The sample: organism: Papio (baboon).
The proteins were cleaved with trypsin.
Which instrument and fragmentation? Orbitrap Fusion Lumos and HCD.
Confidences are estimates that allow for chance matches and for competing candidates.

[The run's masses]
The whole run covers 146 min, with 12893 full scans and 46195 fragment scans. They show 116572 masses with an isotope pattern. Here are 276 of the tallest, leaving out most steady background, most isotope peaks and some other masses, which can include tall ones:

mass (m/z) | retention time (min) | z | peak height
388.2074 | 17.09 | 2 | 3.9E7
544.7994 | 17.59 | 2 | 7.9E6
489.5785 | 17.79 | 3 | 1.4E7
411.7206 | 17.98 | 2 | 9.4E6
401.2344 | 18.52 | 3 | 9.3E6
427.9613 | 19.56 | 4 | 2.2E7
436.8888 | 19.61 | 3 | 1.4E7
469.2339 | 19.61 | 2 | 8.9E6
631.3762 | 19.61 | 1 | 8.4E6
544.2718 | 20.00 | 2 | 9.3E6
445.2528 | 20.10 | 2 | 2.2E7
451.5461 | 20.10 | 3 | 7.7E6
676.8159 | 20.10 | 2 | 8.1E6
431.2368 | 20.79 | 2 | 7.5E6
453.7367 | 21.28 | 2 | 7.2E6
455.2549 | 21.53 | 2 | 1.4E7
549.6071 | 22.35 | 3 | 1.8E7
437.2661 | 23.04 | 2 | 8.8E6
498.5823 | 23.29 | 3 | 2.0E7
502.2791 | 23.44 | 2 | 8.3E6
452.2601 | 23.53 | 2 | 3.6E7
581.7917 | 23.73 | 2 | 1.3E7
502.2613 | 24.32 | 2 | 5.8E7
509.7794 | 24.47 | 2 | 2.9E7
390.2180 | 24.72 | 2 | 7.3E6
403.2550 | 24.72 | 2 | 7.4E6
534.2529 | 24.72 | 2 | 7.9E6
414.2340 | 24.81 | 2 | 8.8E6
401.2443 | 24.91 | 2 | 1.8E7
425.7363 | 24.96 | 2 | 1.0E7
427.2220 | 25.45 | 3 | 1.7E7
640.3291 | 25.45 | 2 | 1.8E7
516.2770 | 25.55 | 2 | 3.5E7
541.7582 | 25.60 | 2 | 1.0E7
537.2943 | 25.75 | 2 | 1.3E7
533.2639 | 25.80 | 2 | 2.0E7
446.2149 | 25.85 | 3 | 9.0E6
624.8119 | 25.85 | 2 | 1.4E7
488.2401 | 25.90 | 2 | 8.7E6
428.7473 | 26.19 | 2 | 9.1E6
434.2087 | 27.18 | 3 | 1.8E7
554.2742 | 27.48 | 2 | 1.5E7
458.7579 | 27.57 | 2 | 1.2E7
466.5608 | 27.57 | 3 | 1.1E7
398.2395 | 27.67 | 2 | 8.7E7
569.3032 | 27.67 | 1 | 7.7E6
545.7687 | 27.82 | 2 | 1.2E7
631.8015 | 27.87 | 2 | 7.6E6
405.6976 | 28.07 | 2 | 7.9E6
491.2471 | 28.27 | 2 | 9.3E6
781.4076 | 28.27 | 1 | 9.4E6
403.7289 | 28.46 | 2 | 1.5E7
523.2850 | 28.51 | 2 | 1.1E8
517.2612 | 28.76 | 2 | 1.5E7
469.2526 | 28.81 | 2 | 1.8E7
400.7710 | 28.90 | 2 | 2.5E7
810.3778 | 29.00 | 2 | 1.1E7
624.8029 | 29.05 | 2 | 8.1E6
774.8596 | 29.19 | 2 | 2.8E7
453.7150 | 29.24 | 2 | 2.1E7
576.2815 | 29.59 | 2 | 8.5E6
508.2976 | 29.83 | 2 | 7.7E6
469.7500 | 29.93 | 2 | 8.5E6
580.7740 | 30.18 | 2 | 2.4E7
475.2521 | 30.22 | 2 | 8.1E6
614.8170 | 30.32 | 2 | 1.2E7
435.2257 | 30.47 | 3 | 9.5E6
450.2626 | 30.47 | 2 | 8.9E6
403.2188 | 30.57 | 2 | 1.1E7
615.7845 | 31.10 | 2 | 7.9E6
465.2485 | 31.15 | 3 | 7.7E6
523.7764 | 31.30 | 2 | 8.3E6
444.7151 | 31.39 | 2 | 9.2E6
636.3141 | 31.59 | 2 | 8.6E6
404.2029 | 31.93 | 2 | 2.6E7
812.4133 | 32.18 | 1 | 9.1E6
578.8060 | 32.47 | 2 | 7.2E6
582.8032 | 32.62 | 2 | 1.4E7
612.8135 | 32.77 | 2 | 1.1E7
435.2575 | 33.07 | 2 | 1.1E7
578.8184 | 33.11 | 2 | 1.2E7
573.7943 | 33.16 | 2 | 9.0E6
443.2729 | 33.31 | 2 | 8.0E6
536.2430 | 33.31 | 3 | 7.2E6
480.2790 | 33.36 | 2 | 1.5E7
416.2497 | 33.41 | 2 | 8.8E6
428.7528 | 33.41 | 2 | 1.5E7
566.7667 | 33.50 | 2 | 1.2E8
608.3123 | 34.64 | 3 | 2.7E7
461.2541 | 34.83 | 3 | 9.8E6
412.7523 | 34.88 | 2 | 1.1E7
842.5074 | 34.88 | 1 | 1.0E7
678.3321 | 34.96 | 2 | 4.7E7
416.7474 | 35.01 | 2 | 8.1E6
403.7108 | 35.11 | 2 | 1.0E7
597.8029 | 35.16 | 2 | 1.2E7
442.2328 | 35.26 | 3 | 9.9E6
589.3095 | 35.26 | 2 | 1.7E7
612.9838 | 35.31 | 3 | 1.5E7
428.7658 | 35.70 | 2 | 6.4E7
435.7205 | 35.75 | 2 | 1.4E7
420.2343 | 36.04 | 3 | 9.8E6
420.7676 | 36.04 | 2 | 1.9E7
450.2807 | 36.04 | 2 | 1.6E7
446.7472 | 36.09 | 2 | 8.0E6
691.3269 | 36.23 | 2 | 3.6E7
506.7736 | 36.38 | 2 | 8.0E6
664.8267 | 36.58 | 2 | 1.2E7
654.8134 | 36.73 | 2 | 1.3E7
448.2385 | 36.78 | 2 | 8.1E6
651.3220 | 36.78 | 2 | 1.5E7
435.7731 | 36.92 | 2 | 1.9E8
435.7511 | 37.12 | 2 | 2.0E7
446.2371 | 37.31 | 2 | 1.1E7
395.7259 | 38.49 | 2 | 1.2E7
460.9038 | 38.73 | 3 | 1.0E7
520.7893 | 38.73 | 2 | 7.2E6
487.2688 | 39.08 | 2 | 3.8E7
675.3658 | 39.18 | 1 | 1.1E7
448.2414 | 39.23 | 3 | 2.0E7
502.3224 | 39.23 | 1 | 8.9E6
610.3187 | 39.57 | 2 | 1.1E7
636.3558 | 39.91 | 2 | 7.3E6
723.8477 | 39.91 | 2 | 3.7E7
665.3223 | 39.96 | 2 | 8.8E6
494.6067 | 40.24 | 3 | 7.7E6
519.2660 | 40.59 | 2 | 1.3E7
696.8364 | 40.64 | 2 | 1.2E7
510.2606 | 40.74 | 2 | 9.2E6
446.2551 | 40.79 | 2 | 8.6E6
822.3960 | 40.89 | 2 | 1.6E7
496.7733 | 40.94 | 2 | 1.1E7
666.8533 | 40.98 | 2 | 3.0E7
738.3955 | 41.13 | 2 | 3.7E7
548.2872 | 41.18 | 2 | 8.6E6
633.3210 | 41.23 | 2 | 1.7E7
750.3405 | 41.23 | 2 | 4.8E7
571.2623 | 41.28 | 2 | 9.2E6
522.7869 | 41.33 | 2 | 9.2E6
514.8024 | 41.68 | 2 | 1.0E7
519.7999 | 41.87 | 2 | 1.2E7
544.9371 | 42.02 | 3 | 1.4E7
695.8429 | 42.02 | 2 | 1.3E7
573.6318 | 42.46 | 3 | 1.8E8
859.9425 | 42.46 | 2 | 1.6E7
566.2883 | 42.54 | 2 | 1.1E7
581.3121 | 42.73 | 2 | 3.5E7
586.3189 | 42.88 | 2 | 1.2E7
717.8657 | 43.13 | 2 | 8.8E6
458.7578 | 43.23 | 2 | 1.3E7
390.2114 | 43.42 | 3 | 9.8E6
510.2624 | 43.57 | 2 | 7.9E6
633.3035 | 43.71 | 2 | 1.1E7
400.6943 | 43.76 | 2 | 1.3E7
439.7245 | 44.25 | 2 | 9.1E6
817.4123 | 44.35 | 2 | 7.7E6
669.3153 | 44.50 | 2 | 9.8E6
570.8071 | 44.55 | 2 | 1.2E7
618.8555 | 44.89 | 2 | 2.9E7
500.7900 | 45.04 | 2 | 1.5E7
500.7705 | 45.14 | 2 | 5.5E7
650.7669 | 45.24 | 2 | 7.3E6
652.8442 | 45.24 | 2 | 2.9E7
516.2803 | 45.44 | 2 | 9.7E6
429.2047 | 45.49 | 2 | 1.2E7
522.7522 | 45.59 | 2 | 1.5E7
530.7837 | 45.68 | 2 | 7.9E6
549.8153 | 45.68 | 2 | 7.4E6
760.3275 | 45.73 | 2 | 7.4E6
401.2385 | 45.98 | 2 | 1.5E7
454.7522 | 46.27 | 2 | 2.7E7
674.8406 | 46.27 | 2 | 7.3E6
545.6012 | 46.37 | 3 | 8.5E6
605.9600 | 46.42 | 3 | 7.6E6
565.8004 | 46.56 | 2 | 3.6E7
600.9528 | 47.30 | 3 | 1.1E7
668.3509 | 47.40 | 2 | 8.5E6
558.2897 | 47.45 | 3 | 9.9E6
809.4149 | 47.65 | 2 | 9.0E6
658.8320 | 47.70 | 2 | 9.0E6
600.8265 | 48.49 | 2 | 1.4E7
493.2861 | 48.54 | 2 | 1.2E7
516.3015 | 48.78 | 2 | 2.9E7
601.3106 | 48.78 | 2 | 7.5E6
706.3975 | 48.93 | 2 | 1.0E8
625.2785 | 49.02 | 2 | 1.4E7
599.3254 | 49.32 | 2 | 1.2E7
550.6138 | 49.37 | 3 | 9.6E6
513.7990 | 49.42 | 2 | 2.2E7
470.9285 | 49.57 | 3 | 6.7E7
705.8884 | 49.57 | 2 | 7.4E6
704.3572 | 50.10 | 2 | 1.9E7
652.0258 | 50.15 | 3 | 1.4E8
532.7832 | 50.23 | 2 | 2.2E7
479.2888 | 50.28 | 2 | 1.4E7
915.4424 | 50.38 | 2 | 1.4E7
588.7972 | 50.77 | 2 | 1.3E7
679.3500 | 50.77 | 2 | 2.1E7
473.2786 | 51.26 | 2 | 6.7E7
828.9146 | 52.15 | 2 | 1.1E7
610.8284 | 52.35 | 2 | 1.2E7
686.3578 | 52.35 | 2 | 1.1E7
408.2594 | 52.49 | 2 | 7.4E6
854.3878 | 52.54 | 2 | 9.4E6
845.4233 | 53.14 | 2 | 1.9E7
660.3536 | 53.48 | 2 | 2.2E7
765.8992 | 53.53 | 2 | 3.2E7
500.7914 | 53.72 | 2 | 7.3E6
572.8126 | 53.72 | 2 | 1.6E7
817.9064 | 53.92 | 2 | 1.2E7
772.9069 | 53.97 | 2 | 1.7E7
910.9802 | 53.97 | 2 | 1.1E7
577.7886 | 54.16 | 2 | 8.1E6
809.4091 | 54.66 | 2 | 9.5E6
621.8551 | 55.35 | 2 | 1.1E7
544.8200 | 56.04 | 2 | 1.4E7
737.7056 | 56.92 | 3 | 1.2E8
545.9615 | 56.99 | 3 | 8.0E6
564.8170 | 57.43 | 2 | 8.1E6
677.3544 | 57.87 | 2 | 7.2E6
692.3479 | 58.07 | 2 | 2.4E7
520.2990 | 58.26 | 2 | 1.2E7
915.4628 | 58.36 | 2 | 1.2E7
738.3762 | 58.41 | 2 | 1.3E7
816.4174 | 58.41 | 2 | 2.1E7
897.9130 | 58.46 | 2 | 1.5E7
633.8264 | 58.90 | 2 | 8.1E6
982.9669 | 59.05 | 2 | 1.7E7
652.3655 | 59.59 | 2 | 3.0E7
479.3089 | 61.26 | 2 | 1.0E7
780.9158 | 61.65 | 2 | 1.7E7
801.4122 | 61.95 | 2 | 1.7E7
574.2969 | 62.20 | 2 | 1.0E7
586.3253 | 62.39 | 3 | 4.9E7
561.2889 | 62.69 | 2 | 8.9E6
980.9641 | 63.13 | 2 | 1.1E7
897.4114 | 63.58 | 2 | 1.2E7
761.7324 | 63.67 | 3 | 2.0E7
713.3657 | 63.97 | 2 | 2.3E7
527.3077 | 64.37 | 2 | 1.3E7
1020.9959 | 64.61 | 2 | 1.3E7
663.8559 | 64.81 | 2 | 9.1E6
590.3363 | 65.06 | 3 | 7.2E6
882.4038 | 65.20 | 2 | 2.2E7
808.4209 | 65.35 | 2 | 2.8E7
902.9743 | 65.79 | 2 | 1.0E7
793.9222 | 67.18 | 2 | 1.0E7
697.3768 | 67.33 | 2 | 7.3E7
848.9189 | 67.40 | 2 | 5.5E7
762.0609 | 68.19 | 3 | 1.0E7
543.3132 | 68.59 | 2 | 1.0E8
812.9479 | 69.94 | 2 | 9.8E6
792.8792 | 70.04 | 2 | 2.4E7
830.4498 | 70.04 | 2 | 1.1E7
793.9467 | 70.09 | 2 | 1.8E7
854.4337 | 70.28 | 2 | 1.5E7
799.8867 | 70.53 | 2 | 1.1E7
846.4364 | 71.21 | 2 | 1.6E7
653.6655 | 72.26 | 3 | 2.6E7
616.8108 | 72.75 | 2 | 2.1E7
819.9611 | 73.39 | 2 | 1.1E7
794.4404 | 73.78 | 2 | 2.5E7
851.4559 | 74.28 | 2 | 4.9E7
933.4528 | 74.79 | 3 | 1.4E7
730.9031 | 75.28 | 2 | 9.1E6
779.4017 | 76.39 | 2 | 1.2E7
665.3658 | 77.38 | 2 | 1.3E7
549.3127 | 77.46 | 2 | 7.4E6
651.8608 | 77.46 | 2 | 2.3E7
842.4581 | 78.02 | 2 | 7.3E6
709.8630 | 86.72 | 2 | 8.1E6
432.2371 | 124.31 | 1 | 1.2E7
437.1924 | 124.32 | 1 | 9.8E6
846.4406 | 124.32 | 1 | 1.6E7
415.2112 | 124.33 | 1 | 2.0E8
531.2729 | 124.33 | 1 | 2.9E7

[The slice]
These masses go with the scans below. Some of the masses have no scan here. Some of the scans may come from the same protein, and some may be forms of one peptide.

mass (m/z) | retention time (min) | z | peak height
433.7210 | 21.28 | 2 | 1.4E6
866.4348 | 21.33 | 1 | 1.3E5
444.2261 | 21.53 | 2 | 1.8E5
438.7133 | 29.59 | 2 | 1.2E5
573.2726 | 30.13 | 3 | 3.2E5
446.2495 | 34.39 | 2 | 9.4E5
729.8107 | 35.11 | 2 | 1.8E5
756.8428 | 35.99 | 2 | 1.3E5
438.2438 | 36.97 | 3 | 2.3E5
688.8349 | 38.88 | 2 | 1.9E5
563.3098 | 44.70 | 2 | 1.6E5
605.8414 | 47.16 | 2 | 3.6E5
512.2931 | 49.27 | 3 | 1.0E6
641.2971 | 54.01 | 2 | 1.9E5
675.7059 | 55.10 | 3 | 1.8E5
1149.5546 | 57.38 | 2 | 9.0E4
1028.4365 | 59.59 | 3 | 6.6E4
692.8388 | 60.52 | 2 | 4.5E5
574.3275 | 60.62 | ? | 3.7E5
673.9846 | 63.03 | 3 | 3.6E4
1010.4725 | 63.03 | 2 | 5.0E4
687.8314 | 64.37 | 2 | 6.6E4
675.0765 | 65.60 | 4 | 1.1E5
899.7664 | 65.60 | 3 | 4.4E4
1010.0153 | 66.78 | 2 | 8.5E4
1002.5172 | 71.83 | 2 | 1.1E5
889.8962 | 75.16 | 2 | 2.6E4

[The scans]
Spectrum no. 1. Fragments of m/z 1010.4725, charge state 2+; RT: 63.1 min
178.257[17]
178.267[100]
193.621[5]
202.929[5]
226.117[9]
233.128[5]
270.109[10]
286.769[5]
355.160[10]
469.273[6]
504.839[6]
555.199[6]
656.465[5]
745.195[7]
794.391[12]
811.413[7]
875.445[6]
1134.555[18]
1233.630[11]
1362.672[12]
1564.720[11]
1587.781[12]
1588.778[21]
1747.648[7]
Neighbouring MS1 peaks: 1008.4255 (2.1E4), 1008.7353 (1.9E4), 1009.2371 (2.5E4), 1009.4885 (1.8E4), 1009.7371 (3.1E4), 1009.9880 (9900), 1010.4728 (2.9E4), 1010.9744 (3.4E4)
Annotation: y7 (875.445), y10 (1134.555), y11 (1233.630), y12 (1362.672), y14 (1587.781), y14++ (794.391), b3 (270.109), internal-PQE (355.160), y14 iso1 (1588.778)
Interpretation: GDPYPQEVSATVQNVMER
Probability: 90%
Close rivals: none found

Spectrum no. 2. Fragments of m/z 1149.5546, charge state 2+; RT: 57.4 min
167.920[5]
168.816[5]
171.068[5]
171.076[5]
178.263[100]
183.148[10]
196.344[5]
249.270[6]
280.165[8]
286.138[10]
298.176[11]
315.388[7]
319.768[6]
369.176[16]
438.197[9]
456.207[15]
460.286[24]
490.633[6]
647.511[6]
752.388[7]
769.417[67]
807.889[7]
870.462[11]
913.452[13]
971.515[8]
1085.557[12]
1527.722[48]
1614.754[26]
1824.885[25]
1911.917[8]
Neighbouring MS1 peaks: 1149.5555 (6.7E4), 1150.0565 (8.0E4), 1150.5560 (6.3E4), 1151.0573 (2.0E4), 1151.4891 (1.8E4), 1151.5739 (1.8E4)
Annotation: y4 (460.286), y7 (769.417), y8 (870.462), y9 (971.515), y10 (1085.557), y14 (1527.722), y15 (1614.754), y15++ (807.889), y17 (1824.885), y18 (1911.917), b3 (286.138), y7-NH3 (752.388), b4-H2O (369.176), b5-H2O (456.207), internal-SPI-H2O (280.165), internal-SPI (298.176)
Interpretation: DVATSPISPTEN(deam)NTTPPDALTR
Probability: 85%
Close rivals: none found

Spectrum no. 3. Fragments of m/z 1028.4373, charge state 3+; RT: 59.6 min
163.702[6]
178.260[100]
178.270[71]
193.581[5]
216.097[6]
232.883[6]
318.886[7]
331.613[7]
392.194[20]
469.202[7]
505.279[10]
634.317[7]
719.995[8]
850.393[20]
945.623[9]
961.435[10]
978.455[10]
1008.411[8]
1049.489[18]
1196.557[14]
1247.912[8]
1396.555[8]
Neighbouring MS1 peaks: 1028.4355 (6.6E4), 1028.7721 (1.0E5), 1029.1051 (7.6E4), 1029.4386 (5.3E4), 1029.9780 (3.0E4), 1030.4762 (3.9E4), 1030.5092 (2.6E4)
Annotation: y3 (392.194), y4 (505.279), y5 (634.317), y7 (850.393), y8 (978.455), y9 (1049.489), y10 (1196.557), b5-H2O (469.202)
Interpretation: EGTQASEGYFSQSQEEEFAQSEELC(pam)AK
Probability: 40%
Close rivals: none found

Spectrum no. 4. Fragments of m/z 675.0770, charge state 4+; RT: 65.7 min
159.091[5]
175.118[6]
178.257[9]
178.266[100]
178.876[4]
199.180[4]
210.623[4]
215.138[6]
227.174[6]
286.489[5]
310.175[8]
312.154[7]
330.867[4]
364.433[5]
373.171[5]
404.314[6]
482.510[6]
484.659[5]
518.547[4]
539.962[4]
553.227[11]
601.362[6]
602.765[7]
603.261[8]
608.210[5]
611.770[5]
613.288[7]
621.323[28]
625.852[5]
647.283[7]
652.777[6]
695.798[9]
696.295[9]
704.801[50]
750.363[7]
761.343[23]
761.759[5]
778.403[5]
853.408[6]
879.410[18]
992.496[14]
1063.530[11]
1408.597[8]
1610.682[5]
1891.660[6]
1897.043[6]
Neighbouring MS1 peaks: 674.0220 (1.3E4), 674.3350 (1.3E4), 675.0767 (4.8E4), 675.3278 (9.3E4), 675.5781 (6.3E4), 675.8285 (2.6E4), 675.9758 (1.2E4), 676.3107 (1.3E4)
Annotation: y2 (310.175), y5 (621.323), y6 (750.363), y7 (879.410), y8 (992.496), y9 (1063.530), b11++ (611.770), b12++ (647.283), b13 (1408.597), b13++ (704.801), b14++ (761.343), b16++ (853.408), b10-H2O++ (553.227), b11-H2O++ (602.765), b13-H2O++ (695.798), internal-LL-CO (199.180), internal-LL (227.174), internal-PVD (312.154), internal-SVAD (373.171), b11-H2O++ iso1 (603.261), b13-H2O++ iso1 (696.295)
Interpretation: EHSSEHVTESVADLLALEEPVDYK
Probability: 90%
Close rivals: none found

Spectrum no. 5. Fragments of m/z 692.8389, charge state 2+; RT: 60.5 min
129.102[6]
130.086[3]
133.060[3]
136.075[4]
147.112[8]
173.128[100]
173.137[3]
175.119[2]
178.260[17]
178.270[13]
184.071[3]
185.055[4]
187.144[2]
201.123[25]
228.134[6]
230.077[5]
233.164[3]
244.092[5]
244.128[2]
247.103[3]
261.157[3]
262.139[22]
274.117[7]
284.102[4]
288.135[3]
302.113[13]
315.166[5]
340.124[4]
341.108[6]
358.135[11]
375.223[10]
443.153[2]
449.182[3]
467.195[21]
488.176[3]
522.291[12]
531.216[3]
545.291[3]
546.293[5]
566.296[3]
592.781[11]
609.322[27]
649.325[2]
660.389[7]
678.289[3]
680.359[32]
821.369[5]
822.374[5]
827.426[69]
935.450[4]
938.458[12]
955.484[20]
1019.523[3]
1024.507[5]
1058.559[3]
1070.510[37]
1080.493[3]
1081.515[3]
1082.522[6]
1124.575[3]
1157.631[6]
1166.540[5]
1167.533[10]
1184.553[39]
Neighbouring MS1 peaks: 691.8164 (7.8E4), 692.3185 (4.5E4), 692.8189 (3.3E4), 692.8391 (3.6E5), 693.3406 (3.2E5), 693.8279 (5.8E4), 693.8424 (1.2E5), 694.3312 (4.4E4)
Annotation: none
Interpretation: none found

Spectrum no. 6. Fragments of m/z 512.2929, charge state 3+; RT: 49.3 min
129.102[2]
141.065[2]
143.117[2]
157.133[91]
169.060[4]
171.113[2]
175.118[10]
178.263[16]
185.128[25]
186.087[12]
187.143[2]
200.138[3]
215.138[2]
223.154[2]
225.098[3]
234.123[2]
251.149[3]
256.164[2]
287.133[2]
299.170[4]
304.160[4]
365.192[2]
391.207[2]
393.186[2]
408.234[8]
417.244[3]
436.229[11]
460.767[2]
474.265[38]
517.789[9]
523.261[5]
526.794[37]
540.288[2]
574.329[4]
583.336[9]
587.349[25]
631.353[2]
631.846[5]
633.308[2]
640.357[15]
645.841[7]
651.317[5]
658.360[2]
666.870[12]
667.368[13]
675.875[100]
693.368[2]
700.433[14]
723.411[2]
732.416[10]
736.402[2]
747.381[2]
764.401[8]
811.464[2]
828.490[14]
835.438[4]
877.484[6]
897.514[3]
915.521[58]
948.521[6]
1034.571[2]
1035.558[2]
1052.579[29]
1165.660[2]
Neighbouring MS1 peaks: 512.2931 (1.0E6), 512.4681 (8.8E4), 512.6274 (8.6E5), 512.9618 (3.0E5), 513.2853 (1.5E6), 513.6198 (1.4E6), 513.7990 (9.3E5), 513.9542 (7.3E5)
Annotation: y1 (175.118), y2 (304.160), y3 (417.244), y4 (474.265), y5 (587.349), y6 (700.433), y7 (828.490), y8 (915.521), y9 (1052.579), y9++ (526.794), y10 (1165.660), y10++ (583.336), y11++ (640.357), y12++ (675.875), y13++ (732.416), b2 (185.128), b3 (256.164), b8 (835.438), b9 (948.521), y2-NH3 (287.133), y7-NH3 (811.464), y8-H2O (897.514), y9-H2O (1034.571), y9-NH3 (1035.558), y9-H2O++ (517.789), y10-H2O++ (574.329), y11-H2O++ (631.353), y11-NH3++ (631.846), y12-H2O++ (666.870), y12-NH3++ (667.368), y13-H2O++ (723.411), a2 (157.133), internal-LG-CO (143.117), internal-LG (171.113), internal-AN (186.087), internal-IH-CO (223.154), internal-HS (225.098), internal-IH (251.149), internal-LAN (299.170), internal-NIH (365.192), internal-ANIH (436.229)
Interpretation: ALANIHSQLLGLER
Probability: 99%
Close rivals: none found

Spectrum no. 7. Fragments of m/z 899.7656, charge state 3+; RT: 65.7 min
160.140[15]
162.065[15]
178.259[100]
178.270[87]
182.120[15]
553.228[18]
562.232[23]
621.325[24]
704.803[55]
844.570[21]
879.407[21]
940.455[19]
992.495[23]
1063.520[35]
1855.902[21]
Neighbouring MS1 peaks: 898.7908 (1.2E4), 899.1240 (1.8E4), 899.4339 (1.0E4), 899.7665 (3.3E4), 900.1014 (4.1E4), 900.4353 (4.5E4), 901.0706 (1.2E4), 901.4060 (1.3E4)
Same neutral mass as scan 4, at another charge and at about the same time. Shared peaks include that scan's b13++, y5, y7, y8 and y9.
Annotation: y5 (621.325), y7 (879.407), y8 (992.495), y9 (1063.520), b10++ (562.232), b13++ (704.803), b10-H2O++ (553.228)
Interpretation: EHSSEHVTESVADLLALEEPVDYK
Probability: 90%
Close rivals: none found

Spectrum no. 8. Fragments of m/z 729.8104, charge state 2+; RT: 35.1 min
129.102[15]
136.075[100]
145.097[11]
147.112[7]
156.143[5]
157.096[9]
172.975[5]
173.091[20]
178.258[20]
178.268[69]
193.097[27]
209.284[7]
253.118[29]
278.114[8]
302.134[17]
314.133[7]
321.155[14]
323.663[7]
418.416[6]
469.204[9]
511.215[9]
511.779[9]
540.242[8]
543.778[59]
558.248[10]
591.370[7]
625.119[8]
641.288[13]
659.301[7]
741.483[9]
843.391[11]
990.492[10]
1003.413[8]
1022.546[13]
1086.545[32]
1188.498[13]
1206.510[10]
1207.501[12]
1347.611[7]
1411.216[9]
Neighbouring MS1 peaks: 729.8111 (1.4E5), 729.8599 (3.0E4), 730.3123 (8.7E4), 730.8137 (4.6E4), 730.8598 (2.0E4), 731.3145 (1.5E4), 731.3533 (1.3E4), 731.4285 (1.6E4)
Annotation: y2 (253.118), b2 (157.096), b7 (558.248), b8 (659.301), b14 (1206.510), b6-H2O (469.204), b7-H2O (540.242), b8-H2O (641.288), b11-H2O (1003.413), b14-H2O (1188.498), a2 (129.102), internal-GGY (278.114), imm Y (136.075)
Interpretation: GVGSN(deam)AATSQM(ox)AGGYA
Probability: 60%
Close rivals: none found

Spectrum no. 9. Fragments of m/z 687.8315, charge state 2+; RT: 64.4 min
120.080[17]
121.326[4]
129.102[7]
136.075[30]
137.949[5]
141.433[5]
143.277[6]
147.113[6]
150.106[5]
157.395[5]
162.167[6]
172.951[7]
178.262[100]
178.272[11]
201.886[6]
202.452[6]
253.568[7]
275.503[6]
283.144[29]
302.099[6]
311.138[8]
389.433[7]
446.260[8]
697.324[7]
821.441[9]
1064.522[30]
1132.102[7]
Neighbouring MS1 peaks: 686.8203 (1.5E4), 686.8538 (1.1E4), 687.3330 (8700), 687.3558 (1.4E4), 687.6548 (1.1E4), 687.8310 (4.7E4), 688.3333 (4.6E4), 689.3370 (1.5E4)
Annotation: y1 (147.113), y4 (446.260), y7 (821.441), y9 (1064.522), b2 (311.138), y1-H2O (129.102), a2 (283.144), internal-DGE (302.099), imm F (120.080), imm Y (136.075)
Interpretation: YFNEFLDGELK
Probability: 90%
Close rivals: none found

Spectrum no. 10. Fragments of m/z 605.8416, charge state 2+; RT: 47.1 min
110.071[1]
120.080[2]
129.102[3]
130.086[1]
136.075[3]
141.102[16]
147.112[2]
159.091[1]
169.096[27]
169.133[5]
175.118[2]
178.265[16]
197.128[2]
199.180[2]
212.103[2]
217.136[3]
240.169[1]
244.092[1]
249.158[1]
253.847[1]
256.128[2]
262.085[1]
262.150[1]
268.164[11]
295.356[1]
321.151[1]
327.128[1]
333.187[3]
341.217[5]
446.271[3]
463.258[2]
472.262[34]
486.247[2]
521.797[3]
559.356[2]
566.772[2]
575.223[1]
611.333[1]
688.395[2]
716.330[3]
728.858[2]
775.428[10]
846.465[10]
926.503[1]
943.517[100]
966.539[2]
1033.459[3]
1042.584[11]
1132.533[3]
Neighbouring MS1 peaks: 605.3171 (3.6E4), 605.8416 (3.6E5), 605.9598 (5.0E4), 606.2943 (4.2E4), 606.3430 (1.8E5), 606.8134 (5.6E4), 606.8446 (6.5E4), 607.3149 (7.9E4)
Annotation: y1 (175.118), y2 (262.150), y3 (333.187), y4 (446.271), y5 (559.356), y6 (688.395), y7 (775.428), y8 (846.465), y9 (943.517), y9++ (472.262), y10 (1042.584), y10++ (521.797), b2 (169.096), b3 (268.164), y9-H2O++ (463.258), a2 (141.102), a3 (240.169), internal-PV-CO (169.133), internal-PV (197.128), internal-PAS (256.128), internal-PASELL (611.333)
Interpretation: APVPASELLASR
Probability: 99%
Close rivals: none found

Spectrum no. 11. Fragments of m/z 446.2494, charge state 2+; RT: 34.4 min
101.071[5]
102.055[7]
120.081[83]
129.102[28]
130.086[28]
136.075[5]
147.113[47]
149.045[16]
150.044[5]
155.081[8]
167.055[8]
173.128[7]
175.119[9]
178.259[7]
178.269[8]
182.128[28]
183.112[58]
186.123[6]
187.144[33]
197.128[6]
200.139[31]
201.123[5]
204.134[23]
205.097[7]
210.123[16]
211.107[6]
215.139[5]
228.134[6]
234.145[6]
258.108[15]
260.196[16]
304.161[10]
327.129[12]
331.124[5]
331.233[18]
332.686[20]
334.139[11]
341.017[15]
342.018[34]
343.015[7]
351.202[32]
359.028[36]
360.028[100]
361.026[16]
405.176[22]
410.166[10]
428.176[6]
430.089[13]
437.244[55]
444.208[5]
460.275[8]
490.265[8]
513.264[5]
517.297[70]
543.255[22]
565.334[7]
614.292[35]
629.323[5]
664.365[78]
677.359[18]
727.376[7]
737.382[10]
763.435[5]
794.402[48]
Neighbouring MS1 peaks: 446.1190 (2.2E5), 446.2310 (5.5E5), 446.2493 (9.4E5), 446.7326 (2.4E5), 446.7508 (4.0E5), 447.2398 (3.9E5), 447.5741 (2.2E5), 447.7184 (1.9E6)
Annotation: y1 (147.113), y2 (260.196), y3 (331.233), y4 (460.275), y5 (517.297), y6 (664.365), y6++ (332.686), y7 (763.435), b2 (228.134), y1-H2O (129.102), y1-NH3 (130.086), b2-H2O (210.123), b2-NH3 (211.107), b5-H2O (543.255), b6-H2O (614.292), b7-H2O (727.376), a1 (101.071), a2 (200.139), parent-H2O++ (437.244), internal-FG (205.097), internal-GEA (258.108), internal-FGE (334.139), internal-FGEA (405.176), imm E (102.055), imm F (120.081)
Interpretation: QVFGEAIK
Probability: 99%
Close rivals: none found

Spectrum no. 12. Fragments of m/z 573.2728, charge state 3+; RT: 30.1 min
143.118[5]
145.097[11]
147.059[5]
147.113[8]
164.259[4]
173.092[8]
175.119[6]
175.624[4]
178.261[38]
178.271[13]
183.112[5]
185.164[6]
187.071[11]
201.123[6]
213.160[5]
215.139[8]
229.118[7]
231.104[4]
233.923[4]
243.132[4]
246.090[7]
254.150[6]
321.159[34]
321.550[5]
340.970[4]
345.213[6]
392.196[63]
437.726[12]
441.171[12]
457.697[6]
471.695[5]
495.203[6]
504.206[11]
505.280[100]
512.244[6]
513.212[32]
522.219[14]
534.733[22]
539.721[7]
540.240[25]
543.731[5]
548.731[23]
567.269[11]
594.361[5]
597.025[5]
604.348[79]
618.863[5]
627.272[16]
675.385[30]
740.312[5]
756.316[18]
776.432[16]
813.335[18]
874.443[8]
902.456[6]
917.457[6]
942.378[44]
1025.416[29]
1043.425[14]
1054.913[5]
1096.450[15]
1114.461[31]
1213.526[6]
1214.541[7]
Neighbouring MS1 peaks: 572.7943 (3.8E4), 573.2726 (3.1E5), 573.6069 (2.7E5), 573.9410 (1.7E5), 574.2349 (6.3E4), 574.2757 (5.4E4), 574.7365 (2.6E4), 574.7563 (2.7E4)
Annotation: y1 (147.113), y2 (321.159), y3 (392.196), y4 (505.280), y5 (604.348), y6 (675.385), y7 (776.432), b4 (441.171), b5 (540.240), b6 (627.272), b7 (756.316), b8 (813.335), b9 (942.378), b9++ (471.695), b10 (1043.425), b10++ (522.219), b11 (1114.461), b12 (1213.526), b10-H2O (1025.416), b10-H2O++ (513.212), b11-H2O (1096.450), b11-H2O++ (548.731), a5 (512.244), parent-H2O+++ (567.269), internal-TA-CO (145.097), internal-TA (173.092), internal-VL-CO (185.164), internal-EG (187.071), internal-VL (213.160), internal-AC(pam) (246.090)
Interpretation: SSEHVSEGETAVLAC(pam)K
Probability: 75%
Close rivals: none found

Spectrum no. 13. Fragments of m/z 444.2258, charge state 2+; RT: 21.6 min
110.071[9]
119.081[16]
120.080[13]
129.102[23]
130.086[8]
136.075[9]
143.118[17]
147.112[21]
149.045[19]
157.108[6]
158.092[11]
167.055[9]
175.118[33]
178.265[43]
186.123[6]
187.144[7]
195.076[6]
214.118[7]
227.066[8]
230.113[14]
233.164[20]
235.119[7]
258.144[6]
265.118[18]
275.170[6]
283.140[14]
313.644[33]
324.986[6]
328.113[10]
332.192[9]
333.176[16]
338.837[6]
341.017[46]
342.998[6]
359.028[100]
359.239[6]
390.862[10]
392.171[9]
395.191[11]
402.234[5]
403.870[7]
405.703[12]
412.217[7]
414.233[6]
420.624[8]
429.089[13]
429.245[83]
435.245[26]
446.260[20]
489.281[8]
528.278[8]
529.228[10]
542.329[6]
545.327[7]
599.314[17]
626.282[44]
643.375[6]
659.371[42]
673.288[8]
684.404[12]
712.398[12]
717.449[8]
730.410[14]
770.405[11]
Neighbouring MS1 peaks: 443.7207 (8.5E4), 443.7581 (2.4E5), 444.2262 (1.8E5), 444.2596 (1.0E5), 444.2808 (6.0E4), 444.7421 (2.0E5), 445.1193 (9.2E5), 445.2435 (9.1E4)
Annotation: y1 (147.112), y2 (275.170), y3 (332.192), y4 (429.245), y5 (542.329), y6 (643.375), y1-H2O (129.102), y1-NH3 (130.086), y2-NH3 (258.144), y4-NH3 (412.217), b2-H2O (227.066), b3-H2O (328.113)
Interpretation: EDTLPGQK
Probability: 99%
Close rivals: none found

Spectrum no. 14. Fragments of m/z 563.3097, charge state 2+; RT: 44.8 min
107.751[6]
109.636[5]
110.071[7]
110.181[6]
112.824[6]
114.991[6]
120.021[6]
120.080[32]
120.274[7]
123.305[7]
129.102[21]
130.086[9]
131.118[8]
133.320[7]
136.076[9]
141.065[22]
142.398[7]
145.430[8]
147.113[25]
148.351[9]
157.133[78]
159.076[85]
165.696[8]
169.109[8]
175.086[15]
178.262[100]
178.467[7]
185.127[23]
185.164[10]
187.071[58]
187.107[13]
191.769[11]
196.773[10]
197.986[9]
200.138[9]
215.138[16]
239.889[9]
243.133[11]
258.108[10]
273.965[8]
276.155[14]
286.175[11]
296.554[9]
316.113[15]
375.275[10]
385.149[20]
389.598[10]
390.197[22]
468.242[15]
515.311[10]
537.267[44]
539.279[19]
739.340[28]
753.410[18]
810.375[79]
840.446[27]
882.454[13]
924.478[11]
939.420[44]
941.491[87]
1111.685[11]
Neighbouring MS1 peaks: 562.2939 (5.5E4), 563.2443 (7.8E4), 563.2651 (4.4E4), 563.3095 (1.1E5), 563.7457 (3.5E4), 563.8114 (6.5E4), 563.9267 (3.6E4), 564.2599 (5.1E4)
Annotation: y1 (147.113), y4 (468.242), y5 (539.279), y7 (753.410), y8 (840.446), y9 (941.491), b2 (185.127), b3 (286.175), y1-H2O (129.102), y1-NH3 (130.086), a2 (157.133), imm F (120.080)
Interpretation: AITSTLASSFK
Probability: 99%
Close rivals: none found

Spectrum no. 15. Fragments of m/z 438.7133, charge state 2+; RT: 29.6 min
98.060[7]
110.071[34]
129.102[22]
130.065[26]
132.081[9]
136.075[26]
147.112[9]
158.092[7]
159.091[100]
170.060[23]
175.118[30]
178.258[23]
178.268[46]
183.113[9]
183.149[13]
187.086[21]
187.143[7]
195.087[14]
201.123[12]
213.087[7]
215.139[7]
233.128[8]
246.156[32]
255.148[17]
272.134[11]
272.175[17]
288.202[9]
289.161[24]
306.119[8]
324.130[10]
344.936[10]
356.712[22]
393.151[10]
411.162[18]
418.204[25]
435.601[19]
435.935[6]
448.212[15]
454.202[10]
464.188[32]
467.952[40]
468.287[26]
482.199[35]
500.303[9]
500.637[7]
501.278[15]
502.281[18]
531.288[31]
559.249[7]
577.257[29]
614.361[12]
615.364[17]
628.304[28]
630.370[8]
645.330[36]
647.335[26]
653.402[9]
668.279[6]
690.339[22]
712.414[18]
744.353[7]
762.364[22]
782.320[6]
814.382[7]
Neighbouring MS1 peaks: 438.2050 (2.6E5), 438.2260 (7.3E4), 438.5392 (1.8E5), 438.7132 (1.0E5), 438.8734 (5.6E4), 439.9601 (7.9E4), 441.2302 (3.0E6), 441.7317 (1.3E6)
Annotation: y1 (175.118), y2 (246.156), y4 (448.212), y5 (577.257), y6 (690.339), y1-NH3 (158.092), y5-H2O (559.249), a2 (272.175), imm W (159.091)
Interpretation: WLESDAR
Probability: 98%
Close rivals: none found
Apparently also in the isolation window: HGESAWNLENR [z=3] - b2 (195.087), y2 (289.161), b3 (324.130), b4 (411.162), y3 (418.204), b5 (482.199), y4 (531.288), y5 (645.330), b6 (668.279), b7 (782.320)

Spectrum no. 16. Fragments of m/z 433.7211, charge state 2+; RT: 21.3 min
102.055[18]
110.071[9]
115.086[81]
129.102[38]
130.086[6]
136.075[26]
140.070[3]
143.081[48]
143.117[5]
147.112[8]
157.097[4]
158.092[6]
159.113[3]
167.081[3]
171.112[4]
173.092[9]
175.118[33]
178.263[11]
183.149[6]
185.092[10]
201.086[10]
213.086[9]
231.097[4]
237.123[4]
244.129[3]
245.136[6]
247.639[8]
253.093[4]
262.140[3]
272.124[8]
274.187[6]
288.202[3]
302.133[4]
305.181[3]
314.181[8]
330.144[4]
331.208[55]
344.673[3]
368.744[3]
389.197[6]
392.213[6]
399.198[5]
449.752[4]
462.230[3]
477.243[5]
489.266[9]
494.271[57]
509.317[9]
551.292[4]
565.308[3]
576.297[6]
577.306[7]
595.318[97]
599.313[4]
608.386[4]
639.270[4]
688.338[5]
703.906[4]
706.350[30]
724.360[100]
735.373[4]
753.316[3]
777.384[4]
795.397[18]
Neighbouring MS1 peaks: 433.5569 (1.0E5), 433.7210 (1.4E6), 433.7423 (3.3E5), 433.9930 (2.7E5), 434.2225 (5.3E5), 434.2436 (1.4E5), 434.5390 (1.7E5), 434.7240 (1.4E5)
Annotation: y1 (175.118), y2 (274.187), y3 (331.208), y4 (494.271), y4++ (247.639), y5 (595.318), y6 (724.360), y7 (795.397), b2 (143.081), b3 (272.124), y1-NH3 (158.092), y3-NH3 (314.181), y4-NH3 (477.243), y5-H2O (577.306), y6-H2O (706.350), y7-H2O (777.384), y7-H2O++ (389.197), a2 (115.086), a3 (244.129), internal-GV-CO (129.102), internal-GV (157.097), internal-AE-CO (173.092), internal-AE (201.086), internal-ET-H2O (213.086), internal-ET (231.097), internal-AET (302.133), imm E (102.055), imm Y (136.075)
Interpretation: AAETYGVR
Probability: 99%
Close rivals: none found

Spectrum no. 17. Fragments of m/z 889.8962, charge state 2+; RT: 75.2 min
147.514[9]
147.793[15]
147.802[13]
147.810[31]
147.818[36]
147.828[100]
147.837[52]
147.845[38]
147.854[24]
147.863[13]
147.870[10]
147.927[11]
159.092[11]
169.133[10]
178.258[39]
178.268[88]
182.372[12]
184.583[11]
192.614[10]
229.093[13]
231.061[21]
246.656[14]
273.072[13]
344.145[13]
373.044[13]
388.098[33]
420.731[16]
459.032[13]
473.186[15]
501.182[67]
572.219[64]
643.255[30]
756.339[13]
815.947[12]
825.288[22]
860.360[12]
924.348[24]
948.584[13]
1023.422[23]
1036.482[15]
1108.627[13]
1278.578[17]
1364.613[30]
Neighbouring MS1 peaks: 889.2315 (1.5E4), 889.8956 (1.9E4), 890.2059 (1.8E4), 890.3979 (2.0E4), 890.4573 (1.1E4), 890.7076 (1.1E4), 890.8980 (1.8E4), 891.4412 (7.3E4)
Annotation: y8 (1036.482), y11 (1364.613), b2 (229.093), imm W (159.092)
Interpretation: NNWNDVDDFNWLAR
Probability: 60%
Close rivals: none found

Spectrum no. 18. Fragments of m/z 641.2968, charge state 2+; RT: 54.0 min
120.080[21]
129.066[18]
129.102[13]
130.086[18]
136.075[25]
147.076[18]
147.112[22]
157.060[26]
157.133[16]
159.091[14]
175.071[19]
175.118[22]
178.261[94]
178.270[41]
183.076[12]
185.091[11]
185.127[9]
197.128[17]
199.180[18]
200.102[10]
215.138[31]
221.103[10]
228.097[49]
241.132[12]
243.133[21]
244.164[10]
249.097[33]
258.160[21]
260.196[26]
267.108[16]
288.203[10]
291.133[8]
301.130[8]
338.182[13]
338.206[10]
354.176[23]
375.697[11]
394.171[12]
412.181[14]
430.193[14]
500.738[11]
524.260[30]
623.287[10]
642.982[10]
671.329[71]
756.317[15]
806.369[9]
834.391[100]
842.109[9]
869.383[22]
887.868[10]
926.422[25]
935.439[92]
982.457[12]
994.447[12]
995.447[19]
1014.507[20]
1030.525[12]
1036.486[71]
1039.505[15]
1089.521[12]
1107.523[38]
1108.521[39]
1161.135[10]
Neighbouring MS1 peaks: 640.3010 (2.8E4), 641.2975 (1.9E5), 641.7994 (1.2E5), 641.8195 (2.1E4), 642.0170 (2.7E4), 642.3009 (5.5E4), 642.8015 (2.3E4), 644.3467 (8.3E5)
Annotation: y1 (175.118), y2 (338.182), y3 (524.260), y4 (671.329), y5 (834.391), y6 (935.439), y7 (1036.486), y8 (1107.523), b2 (175.071), y8-H2O (1089.521), b2-H2O (157.060), b3-H2O (228.097), b5-H2O (430.193), a2 (147.076), imm F (120.080), imm Y (136.075), imm W (159.091), y8 iso1 (1108.521)
Interpretation: SSATTYFWYR
Probability: 99%
Close rivals: none found

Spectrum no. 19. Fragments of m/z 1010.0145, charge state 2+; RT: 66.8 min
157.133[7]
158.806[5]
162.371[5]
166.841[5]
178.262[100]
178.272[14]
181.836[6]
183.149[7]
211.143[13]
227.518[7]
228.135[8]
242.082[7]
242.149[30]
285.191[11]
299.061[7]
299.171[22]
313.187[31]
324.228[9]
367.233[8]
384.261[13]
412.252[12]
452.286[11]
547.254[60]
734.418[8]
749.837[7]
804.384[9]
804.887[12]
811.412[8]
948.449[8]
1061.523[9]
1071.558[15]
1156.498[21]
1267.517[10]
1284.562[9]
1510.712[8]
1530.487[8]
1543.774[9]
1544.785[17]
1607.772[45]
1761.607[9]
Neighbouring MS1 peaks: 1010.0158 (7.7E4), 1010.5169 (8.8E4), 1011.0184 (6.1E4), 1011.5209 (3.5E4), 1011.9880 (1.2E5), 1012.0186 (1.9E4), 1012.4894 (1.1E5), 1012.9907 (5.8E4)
Annotation: y4 (547.254), y9 (1156.498), y10 (1284.562), y12 (1510.712), y13 (1607.772), y13++ (804.384), b3 (242.149), b4 (313.187), b5 (412.252), y10-NH3 (1267.517), y13-CH4SO (1543.774), a2 (157.133), a4 (285.191), a5 (384.261), internal-GAV (228.135), internal-IQG (299.171), internal-PLI (324.228), internal-PLIQ (452.286), y13++ iso1 (804.887)
Interpretation: AIGAVPLIQGEYM(ox)IPC(cam)E(me)K
Probability: 40%
Close rivals: none found

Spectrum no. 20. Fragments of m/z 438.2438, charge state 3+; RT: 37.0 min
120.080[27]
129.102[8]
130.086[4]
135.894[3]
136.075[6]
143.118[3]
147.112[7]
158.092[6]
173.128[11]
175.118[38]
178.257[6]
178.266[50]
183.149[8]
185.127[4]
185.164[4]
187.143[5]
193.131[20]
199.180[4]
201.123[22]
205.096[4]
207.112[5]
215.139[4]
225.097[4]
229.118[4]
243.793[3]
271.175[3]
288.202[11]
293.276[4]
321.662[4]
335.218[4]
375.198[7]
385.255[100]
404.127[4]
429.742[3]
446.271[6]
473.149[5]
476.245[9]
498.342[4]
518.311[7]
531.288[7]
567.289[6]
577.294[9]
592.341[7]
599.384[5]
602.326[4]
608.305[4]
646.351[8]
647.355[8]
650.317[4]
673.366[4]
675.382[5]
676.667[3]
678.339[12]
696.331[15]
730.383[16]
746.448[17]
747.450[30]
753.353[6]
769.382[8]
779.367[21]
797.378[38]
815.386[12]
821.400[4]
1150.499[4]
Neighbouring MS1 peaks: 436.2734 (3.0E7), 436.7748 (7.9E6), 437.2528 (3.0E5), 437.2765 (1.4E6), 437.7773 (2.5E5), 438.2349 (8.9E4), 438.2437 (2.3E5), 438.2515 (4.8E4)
Annotation: y1 (175.118), y2 (288.202), y3 (385.255), y3++ (193.131), y4 (498.342), y5 (599.384), y10++ (592.341), b7 (815.386), y1-NH3 (158.092), y2-NH3 (271.175), b5-H2O (567.289), b6-H2O (696.331), b7-H2O (797.378)
Interpretation: EGIREETIPLR
Probability: 99%
Close rivals: none found

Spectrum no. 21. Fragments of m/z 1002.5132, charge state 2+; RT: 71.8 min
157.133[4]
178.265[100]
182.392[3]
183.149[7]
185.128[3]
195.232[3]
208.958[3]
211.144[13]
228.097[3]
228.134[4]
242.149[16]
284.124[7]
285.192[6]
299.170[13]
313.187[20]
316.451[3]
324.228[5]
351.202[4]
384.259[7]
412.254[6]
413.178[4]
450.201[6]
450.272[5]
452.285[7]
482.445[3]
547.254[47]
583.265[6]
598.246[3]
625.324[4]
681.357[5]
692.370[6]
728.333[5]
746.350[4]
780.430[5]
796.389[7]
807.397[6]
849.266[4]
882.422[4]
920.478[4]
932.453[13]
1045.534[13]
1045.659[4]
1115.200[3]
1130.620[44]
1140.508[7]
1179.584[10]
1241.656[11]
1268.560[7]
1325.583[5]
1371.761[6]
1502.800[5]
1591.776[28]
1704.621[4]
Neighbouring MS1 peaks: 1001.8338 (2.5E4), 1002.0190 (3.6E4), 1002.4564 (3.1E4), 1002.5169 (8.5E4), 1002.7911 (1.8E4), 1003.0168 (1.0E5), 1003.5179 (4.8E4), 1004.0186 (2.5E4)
Annotation: y3 (351.202), y4 (450.272), y6 (692.370), y7 (807.397), y8 (920.478), y10 (1130.620), y12 (1371.761), y13 (1502.800), b9 (746.350), y11-NH3 (1241.656), b6-H2O (413.178), b9-H2O (728.333)
Interpretation: AGGSASAMLQPLLDNQVGFK
Probability: 90%
Close rivals: none found

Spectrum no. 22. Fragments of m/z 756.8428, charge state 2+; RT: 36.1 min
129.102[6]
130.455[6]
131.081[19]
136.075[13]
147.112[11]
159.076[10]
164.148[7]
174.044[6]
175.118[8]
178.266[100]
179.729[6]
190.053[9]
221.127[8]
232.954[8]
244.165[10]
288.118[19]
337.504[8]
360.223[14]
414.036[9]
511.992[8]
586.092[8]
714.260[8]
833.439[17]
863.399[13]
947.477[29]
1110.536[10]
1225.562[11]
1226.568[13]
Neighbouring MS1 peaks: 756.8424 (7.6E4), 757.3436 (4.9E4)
Annotation: y1 (147.112), y3 (360.223), y8 (833.439), y9 (947.477), y10 (1110.536), y11 (1225.562), b2 (159.076), b3 (288.118), y1-H2O (129.102), a2 (131.081), imm Y (136.075), y11 iso1 (1226.568)
Interpretation: SAEDYNSSN(deam)ALNVK
Probability: 85%
Close rivals: none found

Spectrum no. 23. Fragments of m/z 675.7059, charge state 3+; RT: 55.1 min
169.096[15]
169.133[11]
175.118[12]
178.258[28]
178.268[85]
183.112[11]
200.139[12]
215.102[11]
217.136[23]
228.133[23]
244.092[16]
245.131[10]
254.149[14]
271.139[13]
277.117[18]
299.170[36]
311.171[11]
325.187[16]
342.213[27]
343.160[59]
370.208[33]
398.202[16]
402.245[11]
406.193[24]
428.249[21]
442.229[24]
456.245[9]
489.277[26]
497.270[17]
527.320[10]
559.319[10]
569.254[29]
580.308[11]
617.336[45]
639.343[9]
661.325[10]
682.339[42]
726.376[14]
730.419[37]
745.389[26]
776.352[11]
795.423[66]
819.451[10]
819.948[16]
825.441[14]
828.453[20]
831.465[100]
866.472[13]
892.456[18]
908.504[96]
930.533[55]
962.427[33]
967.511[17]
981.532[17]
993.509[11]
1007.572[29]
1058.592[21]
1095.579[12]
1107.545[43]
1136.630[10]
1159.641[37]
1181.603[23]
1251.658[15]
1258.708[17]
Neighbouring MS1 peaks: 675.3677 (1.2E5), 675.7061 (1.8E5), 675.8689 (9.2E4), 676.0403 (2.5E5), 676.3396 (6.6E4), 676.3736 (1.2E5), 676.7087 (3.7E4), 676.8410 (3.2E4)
Annotation: y1 (175.118), y3 (402.245), y4 (489.277), y5 (617.336), y6 (730.419), y7 (831.465), y8 (930.533), y9 (1058.592), y10 (1159.641), y11 (1258.708), y15++ (828.453), b3 (228.133), b4 (299.170), b5 (370.208), b8 (639.343), b10 (866.472), b11 (967.511), b12 (1095.579), y15-H2O++ (819.451), y15-NH3++ (819.948), a3 (200.139), a5 (342.213), internal-AAPA (311.171), internal-PATQ (398.202), internal-VTQV (428.249), internal-PATQV (497.270)
Interpretation: AGVAAPATQVTQVTLQSVQR
Probability: 99%
Close rivals: none found
Apparently also in the isolation window: VDQVIILYSGDK [z=2] - b2 (215.102), b3 (343.160), y4 (406.193), b4 (442.229), y5 (569.254), y6 (682.339), y7 (795.423), y8 (908.504), y9 (1007.572)

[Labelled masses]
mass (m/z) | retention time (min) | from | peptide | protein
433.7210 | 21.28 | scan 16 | AAETYGVR | TAGLN3
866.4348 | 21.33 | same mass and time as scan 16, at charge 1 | AAETYGVR | TAGLN3
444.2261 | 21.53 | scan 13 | EDTLPGQK | BSG
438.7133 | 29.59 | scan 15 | WLESDAR | EPHX2
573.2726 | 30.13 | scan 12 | SSEHVSEGETAVLAC(pam)K (uncertain) | BSG, if the peptide is right
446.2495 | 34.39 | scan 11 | QVFGEAIK | CTSD
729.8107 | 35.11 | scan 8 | GVGSN(deam)AATSQM(ox)AGGYA (uncertain) | Plasmolipin (A0A8I5R262), if the peptide is right
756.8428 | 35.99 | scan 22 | SAEDYNSSN(deam)ALNVK | PAK1
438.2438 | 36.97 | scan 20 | EGIREETIPLR | PSMB1
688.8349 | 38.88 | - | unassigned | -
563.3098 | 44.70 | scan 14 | AITSTLASSFK | GRIN1
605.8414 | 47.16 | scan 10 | APVPASELLASR | PLEC
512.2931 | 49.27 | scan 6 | ALANIHSQLLGLER | TTYH1
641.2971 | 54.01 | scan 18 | SSATTYFWYR | SLC6A17
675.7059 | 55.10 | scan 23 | AGVAAPATQVTQVTLQSVQR | PLEC
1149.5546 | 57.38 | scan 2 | DVATSPISPTEN(deam)NTTPPDALTR | PAK1
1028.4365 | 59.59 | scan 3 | EGTQASEGYFSQSQEEEFAQSEELC(pam)AK (only a guess) | DBN1, if the peptide is right
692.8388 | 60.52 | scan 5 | unassigned | -
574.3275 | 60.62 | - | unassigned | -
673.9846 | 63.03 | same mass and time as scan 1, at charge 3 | GDPYPQEVSATVQNVMER | FECH
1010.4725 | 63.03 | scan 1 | GDPYPQEVSATVQNVMER | FECH
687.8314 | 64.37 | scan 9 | YFNEFLDGELK | EXOC5
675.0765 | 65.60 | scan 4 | EHSSEHVTESVADLLALEEPVDYK | SLC6A17
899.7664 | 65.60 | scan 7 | EHSSEHVTESVADLLALEEPVDYK | SLC6A17
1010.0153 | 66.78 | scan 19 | AIGAVPLIQGEYM(ox)IPC(cam)E(me)K (only a guess) | CTSD, if the peptide is right
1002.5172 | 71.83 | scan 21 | AGGSASAMLQPLLDNQVGFK | PSMB1
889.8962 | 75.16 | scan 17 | NNWNDVDDFNWLAR (uncertain) | TBCC, if the peptide is right

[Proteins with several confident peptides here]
- Scans 2 and 22: 2 peptides of non-specific serine/threonine protein kinase (PAK1, A0A8I5NR59, Papio anubis). These scans cover residues 149-162 and 216-237 of its 545 residues.
- Scans 4, 7 and 18: 2 peptides of Transporter (SLC6A17, A0A096N2L2, Papio anubis). These scans cover residues 11-34 and 199-208 of its 727 residues.
- Scans 10 and 23: 2 peptides of Plectin (PLEC, A0A8I5N612, Papio anubis). These scans cover residues 569-588 and 3429-3440 of its 4666 residues.
- Scans 20 and 21: 2 peptides of Proteasome subunit beta (PSMB1, A0A096NVZ7, Papio anubis). These scans cover residues 165-184 and 229-239 of its 241 residues.